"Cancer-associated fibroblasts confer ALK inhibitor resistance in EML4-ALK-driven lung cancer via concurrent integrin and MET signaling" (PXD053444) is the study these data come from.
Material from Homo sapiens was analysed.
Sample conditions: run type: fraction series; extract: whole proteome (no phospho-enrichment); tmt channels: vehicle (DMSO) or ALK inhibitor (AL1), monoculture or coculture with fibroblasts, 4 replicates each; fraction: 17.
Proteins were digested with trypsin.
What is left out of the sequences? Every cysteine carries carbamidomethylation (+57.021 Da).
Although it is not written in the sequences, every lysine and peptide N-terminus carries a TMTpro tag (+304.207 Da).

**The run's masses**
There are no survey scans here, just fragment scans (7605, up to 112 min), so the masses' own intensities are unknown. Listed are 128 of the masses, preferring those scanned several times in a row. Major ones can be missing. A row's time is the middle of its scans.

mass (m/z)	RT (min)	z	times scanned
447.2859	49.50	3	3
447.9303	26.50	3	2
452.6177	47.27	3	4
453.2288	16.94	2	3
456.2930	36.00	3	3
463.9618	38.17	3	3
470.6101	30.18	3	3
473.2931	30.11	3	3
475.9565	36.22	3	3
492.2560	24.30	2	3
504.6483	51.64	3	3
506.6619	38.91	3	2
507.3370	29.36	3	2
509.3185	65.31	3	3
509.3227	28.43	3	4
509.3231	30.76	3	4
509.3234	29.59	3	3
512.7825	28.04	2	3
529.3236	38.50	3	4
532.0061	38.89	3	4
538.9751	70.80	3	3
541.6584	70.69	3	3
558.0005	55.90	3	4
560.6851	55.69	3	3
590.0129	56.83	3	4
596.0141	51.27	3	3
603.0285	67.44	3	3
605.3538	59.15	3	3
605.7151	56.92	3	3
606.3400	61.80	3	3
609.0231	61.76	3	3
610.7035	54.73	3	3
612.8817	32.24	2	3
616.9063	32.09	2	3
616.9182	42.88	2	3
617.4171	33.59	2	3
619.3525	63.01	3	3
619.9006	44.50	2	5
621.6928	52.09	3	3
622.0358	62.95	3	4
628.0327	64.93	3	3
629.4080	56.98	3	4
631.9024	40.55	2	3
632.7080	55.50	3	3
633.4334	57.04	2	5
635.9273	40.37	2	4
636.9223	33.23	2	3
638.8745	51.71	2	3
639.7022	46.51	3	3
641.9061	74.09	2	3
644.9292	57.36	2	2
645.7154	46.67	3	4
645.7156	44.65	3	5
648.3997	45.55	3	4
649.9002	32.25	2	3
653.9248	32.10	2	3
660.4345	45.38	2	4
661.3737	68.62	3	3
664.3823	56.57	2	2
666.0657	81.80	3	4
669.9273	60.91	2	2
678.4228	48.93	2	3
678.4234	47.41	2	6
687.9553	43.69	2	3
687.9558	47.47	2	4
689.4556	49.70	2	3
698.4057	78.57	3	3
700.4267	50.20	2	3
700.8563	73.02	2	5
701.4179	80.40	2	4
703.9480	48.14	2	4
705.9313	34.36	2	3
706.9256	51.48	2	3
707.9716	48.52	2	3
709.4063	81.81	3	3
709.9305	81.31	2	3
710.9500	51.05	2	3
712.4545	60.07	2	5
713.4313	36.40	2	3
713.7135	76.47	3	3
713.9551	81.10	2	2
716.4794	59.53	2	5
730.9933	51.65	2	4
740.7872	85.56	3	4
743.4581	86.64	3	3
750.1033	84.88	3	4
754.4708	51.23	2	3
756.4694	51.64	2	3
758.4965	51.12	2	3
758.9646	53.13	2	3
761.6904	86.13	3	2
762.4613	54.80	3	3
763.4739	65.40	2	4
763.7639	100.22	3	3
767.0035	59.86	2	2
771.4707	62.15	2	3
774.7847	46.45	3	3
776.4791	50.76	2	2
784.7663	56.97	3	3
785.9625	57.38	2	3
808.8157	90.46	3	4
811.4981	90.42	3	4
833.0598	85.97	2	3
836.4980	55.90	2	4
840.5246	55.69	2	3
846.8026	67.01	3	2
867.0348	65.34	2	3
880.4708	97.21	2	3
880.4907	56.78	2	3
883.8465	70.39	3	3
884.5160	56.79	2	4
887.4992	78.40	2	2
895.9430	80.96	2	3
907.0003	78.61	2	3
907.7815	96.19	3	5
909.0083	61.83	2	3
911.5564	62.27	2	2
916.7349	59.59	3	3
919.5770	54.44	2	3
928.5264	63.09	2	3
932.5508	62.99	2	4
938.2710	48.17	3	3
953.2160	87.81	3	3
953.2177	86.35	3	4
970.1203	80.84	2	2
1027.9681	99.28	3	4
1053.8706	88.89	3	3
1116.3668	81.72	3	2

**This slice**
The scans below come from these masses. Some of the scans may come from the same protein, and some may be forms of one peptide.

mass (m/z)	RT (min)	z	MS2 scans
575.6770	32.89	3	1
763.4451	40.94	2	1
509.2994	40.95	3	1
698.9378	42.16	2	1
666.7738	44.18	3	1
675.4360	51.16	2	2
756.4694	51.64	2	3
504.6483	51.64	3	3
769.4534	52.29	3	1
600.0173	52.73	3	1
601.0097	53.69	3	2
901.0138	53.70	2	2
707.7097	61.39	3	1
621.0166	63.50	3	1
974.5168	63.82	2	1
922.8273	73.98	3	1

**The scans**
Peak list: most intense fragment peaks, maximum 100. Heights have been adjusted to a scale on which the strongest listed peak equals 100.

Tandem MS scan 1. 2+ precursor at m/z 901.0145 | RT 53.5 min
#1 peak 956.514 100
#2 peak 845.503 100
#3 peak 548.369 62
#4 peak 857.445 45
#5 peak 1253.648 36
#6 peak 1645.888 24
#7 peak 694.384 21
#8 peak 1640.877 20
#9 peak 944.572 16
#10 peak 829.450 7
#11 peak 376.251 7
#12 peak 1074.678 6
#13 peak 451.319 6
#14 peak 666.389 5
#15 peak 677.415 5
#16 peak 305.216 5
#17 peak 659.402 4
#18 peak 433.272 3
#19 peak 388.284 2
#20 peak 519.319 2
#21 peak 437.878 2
What each peak is:
451.32: y1
548.37: y2
677.42: y3
845.50: y5
944.57: y6
376.25: b1
433.27: b2
694.38: b4
857.45: b5
956.51: b6
1253.65: b9
659.40: y3-H2O
519.32: a3
666.39: a4
829.45: a5
305.22: intact tag
Match: AGNFYVPAEPK (high, 99%)

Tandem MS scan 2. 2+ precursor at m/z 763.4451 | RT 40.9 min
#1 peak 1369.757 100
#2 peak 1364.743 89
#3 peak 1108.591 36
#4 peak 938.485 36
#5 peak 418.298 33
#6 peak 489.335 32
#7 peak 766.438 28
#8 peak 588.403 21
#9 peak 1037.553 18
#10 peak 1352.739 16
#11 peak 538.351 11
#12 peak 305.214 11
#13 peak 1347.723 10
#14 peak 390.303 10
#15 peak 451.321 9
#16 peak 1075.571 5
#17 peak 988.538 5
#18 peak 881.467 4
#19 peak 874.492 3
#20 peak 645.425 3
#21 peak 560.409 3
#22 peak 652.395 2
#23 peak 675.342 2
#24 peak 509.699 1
What each peak is:
451.32: y1
538.35: y2
652.40: y3
766.44: y4
881.47: y5
938.49: y6
1037.55: y7
1108.59: y8
418.30: b1
489.34: b2
588.40: b3
645.43: b4
874.49: b6
988.54: b7
1075.57: b8
390.30: a1
560.41: a3
305.21: intact tag
Match: LAVGDNNSK (high, 99%)

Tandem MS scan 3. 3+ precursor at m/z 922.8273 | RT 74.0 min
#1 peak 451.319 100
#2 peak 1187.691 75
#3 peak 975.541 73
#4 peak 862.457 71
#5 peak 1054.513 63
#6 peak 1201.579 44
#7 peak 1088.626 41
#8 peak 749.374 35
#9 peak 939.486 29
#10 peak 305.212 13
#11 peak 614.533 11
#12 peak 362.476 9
What each peak is:
451.32: y1
939.49: y5
1054.51: y6
1201.58: y7
749.37: b4
862.46: b5
975.54: b6
1088.63: b7
1187.69: b8
305.21: intact tag
Match: SNNEIILVLQHFDNCVDK (high, 99%)

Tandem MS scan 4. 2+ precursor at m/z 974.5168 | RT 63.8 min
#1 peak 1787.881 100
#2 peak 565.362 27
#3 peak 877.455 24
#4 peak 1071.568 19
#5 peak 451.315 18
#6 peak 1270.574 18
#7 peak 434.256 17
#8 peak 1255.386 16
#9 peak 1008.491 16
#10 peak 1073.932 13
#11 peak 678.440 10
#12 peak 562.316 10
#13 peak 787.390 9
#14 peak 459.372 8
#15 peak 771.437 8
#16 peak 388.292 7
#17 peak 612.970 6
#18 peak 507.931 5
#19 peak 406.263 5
What each peak is:
451.32: y1
565.36: y2
678.44: y3
1071.57: y6
434.26: b1
562.32: b2
877.46: b5
1008.49: b6
1270.57: b8
406.26: a1
Match: EQLSDMMMINK (high, 99%)

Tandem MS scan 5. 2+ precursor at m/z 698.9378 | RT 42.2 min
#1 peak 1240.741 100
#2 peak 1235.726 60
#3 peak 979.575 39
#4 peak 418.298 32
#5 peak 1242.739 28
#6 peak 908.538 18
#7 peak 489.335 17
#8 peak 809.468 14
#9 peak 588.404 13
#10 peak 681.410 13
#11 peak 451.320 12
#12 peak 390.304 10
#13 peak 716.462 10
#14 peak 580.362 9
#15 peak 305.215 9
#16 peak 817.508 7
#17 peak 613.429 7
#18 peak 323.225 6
What each peak is:
451.32: y1
580.36: y2
681.41: y3
809.47: y4
908.54: y5
979.58: y6
418.30: b1
489.34: b2
588.40: b3
716.46: b4
817.51: b5
390.30: a1
305.22: intact tag
Match: IAVQTEK (high, 99%)

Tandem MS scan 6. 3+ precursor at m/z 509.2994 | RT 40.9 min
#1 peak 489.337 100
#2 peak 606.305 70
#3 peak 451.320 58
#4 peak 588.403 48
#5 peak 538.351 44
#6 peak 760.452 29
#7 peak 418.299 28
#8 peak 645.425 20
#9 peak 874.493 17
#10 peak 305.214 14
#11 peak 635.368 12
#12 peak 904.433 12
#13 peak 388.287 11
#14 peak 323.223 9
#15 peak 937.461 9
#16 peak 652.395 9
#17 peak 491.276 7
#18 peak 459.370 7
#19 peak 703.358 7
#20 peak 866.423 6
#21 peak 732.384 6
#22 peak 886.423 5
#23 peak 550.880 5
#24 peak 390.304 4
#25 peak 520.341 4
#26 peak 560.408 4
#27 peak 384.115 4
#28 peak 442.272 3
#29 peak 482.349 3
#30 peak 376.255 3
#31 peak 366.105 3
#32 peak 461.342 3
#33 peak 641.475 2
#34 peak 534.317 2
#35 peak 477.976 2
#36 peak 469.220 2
Same neutral mass as scan 2, at another charge and at about the same time. Recurring here: scan 2's b1, b2, b3, b4, b6, y1, y2 and y3.
What each peak is:
451.32: y1
538.35: y2
652.40: y3
418.30: b1
489.34: b2
588.40: b3
645.43: b4
760.45: b5
874.49: b6
520.34: y2-H2O
635.37: y3-NH3
390.30: a1
461.34: a2
560.41: a3
305.21: intact tag
Match: LAVGDNNSK (high, 99%)

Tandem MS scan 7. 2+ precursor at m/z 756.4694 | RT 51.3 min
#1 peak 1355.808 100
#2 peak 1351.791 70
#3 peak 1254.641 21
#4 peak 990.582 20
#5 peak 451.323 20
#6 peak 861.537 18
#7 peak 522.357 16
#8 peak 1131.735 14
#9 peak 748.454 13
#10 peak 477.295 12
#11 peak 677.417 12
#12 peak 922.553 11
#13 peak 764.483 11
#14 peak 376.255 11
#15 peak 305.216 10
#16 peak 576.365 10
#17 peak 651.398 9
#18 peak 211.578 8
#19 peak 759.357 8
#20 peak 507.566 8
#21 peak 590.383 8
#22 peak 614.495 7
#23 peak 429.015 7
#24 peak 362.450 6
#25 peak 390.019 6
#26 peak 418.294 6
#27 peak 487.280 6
What each peak is:
451.32: y1
522.36: y2
651.40: y3
764.48: y4
922.55: y6
376.26: b1
477.30: b2
590.38: b3
677.42: b4
748.45: b5
861.54: b6
990.58: b7
305.22: intact tag
Match: ATISALEAK (high, 99%)

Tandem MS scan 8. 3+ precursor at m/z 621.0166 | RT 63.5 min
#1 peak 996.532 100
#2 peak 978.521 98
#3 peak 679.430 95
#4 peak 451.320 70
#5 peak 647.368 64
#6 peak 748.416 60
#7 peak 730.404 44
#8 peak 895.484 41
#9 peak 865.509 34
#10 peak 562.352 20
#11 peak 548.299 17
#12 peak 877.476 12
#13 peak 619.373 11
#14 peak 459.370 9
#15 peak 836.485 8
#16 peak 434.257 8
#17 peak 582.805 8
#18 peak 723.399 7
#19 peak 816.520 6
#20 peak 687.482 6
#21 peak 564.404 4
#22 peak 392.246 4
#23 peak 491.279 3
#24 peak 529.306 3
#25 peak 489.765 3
What each peak is:
451.32: y1
679.43: y3
865.51: y4
434.26: b1
491.28: b2
548.30: b3
647.37: b4
748.42: b5
895.48: b6
996.53: b7
562.35: y2-H2O
730.40: b5-H2O
877.48: b6-H2O
978.52: b7-H2O
619.37: a4
Match: EGGVTFTWVEK (high, 99%)

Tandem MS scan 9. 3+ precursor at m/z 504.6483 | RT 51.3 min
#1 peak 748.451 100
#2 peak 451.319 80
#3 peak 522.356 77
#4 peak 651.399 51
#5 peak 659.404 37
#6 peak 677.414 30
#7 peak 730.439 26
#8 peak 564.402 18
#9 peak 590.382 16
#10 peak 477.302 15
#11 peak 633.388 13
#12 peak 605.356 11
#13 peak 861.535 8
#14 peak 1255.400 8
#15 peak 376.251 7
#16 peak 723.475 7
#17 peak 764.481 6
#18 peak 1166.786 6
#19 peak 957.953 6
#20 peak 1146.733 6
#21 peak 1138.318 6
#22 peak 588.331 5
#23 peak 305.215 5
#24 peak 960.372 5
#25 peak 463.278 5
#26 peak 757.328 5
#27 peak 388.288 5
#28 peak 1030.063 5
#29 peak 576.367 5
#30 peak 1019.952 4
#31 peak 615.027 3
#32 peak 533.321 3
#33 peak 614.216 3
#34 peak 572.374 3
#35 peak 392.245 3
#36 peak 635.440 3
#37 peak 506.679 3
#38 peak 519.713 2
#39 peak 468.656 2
Same neutral mass as scan 7, in a different charge state and at about the same time. Recurring here: that scan's b3, b4, b5, b6, y1, y2, y3 and y4.
What each peak is:
451.32: y1
522.36: y2
651.40: y3
764.48: y4
376.25: b1
477.30: b2
590.38: b3
677.41: b4
748.45: b5
861.54: b6
633.39: y3-H2O
572.37: b3-H2O
659.40: b4-H2O
730.44: b5-H2O
305.22: intact tag
Match: ATISALEAK (fairly high, 95%)

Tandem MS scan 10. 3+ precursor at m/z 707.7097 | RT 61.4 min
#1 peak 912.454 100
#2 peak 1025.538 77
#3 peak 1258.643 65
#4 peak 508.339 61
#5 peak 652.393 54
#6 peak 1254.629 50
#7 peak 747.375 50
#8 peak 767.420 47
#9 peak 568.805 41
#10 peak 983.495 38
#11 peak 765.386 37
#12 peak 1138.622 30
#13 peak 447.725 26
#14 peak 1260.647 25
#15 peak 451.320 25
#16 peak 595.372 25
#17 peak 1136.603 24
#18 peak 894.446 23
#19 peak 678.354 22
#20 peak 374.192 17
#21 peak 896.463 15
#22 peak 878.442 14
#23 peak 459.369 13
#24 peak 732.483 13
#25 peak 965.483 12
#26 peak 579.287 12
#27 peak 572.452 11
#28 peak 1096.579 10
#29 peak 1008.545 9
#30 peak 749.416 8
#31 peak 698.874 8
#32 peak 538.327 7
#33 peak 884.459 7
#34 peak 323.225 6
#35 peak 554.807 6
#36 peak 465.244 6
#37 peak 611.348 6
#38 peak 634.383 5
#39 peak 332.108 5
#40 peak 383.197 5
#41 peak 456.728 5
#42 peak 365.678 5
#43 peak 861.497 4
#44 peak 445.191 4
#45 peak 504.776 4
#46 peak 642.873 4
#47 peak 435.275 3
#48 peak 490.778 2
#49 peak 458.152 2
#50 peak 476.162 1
What each peak is:
451.32: y1
508.34: y2
595.37: y3
652.39: y4
767.42: y5
896.46: y6
983.50: y7
1096.58: y8
465.24: b1
579.29: b2
678.35: b3
765.39: b4
912.45: b5
1025.54: b6
1138.62: b7
634.38: y4-H2O
749.42: y5-H2O
965.48: y7-H2O
747.38: b4-H2O
894.45: b5-H2O
884.46: a5
332.11: internal SED
445.19: internal LSED
Match: CNVSFLLSEDGSGK (high, 99%)

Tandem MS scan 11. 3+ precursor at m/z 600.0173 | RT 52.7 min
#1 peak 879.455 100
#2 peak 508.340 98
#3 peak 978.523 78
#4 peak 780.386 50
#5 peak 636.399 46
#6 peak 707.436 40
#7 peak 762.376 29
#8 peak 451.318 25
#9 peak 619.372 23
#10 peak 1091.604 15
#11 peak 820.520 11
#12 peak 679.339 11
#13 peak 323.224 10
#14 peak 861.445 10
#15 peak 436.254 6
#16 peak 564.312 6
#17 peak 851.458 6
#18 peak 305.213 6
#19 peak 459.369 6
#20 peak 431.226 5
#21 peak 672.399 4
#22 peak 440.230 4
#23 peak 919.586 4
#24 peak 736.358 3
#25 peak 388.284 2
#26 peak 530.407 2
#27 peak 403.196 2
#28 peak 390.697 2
What each peak is:
451.32: y1
508.34: y2
636.40: y3
707.44: y4
820.52: y5
919.59: y6
436.25: b1
564.31: b2
679.34: b3
780.39: b4
879.46: b5
978.52: b6
1091.60: b7
619.37: y3-NH3
762.38: b4-H2O
861.45: b5-H2O
851.46: a5
305.21: intact tag
Match: MQDTVVLAQGK (high, 99%)

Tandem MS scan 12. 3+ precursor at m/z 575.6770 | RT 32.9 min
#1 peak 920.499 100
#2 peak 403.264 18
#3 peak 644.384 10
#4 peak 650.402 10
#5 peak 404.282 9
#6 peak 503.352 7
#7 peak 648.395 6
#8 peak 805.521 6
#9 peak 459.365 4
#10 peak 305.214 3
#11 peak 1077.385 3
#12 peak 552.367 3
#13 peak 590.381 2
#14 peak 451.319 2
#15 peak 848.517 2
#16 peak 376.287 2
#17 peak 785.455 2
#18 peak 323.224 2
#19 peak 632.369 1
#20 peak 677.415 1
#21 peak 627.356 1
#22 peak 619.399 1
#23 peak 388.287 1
What each peak is:
451.32: y1
552.37: y2
805.52: y4
403.26: y4++
404.28: b1
503.35: b2
590.38: b3
677.42: b4
920.50: b6
376.29: a1
305.21: intact tag
Match: VVSSQDPRTK (high, 99%)

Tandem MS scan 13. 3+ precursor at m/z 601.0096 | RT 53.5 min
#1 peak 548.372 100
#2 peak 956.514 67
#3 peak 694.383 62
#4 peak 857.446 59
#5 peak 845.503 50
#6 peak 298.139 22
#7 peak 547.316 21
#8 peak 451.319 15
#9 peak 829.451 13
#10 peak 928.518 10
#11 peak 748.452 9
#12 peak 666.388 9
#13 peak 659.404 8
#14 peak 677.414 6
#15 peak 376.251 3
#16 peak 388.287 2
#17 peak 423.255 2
Same neutral mass as scan 1, at another charge and at about the same time. The peaks in common include scan 1's b1, b4, b5, b6, y1, y2, y3 and y5.
What each peak is:
451.32: y1
548.37: y2
677.41: y3
748.45: y4
845.50: y5
423.26: y5++
376.25: b1
547.32: b3
694.38: b4
857.45: b5
956.51: b6
659.40: y3-H2O
666.39: a4
829.45: a5
928.52: a6
298.14: internal PAE
Match: AGNFYVPAEPK (high, 99%)

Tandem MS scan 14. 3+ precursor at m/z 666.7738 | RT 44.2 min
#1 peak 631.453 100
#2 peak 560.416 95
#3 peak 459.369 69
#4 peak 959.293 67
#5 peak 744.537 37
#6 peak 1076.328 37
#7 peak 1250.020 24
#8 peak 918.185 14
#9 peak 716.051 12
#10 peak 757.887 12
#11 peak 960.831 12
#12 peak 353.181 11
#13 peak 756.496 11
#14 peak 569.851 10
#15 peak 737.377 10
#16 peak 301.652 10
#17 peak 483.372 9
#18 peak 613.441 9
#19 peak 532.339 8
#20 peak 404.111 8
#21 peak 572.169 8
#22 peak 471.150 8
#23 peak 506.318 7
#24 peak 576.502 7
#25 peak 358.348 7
What each peak is: no assignments
Match: no peptide assigned

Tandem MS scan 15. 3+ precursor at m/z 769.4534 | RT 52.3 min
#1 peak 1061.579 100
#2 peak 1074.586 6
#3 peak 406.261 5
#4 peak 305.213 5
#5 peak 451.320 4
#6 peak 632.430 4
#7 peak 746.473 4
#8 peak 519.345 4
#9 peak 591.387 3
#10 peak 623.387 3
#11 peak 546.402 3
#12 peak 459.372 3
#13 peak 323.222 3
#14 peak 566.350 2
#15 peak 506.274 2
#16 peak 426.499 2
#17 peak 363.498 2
What each peak is:
451.32: y1
623.39: y8++
406.26: b1
519.35: b2
632.43: b3
746.47: b4
1061.58: b7
566.35: y7-NH3++
591.39: y8-CH4SO++
305.21: intact tag
Match: TLINAEDPPM(+15.99)VVVRK (fairly high, 90%)

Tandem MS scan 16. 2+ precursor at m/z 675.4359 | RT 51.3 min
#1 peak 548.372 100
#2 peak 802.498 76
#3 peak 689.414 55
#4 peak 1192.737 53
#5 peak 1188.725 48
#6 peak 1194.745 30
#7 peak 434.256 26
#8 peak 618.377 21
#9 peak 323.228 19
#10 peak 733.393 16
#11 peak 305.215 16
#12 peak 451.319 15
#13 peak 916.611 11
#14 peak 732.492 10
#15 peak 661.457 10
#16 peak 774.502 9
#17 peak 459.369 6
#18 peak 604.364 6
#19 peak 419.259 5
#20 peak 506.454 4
What each peak is:
451.32: y1
548.37: y2
661.46: y3
732.49: y4
916.61: y6
434.26: b1
618.38: b3
689.41: b4
802.50: b5
774.50: a5
305.22: intact tag
Match: ELAALPK (high, 99%)

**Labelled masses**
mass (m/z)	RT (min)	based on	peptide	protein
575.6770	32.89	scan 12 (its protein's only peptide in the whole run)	VVSSQDPRTK	SPOUT1 (rests on one peptide)
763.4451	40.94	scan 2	LAVGDNNSK	IQGAP1
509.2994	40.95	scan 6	LAVGDNNSK	IQGAP1
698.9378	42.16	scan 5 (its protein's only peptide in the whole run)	IAVQTEK	PEAK1 (rests on one peptide)
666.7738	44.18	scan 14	no label	-
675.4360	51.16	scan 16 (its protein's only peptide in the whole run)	ELAALPK	LRRC59 (rests on one peptide)
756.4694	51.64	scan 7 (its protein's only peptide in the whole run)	ATISALEAK	MYH10 (rests on one peptide)
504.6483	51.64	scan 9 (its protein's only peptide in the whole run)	ATISALEAK	MYH10 (rests on one peptide)
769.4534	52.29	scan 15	TLINAEDPPM(+15.99)VVVRK	IQGAP1
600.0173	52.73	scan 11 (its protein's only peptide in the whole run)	MQDTVVLAQGK	PPFIBP1 (rests on one peptide)
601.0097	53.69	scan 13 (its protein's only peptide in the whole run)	AGNFYVPAEPK	RPL7 (rests on one peptide)
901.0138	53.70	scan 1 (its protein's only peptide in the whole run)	AGNFYVPAEPK	RPL7 (rests on one peptide)
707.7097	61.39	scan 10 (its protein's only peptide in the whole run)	CNVSFLLSEDGSGK	HK1 (rests on one peptide)
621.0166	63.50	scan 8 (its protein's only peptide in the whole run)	EGGVTFTWVEK	STAT3 (rests on one peptide)
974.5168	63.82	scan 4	EQLSDMMMINK	IQGAP1
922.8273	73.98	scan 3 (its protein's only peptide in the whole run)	SNNEIILVLQHFDNCVDK	SPATS2 (rests on one peptide)

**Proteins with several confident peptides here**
- Scans 2, 4, 6 and 15: 3 peptides of Ras GTPase-activating-like protein IQGAP1 (IQGAP1, P46940). These scans cover residues 676-684, 857-871 and 943-953 of its 1657 residues.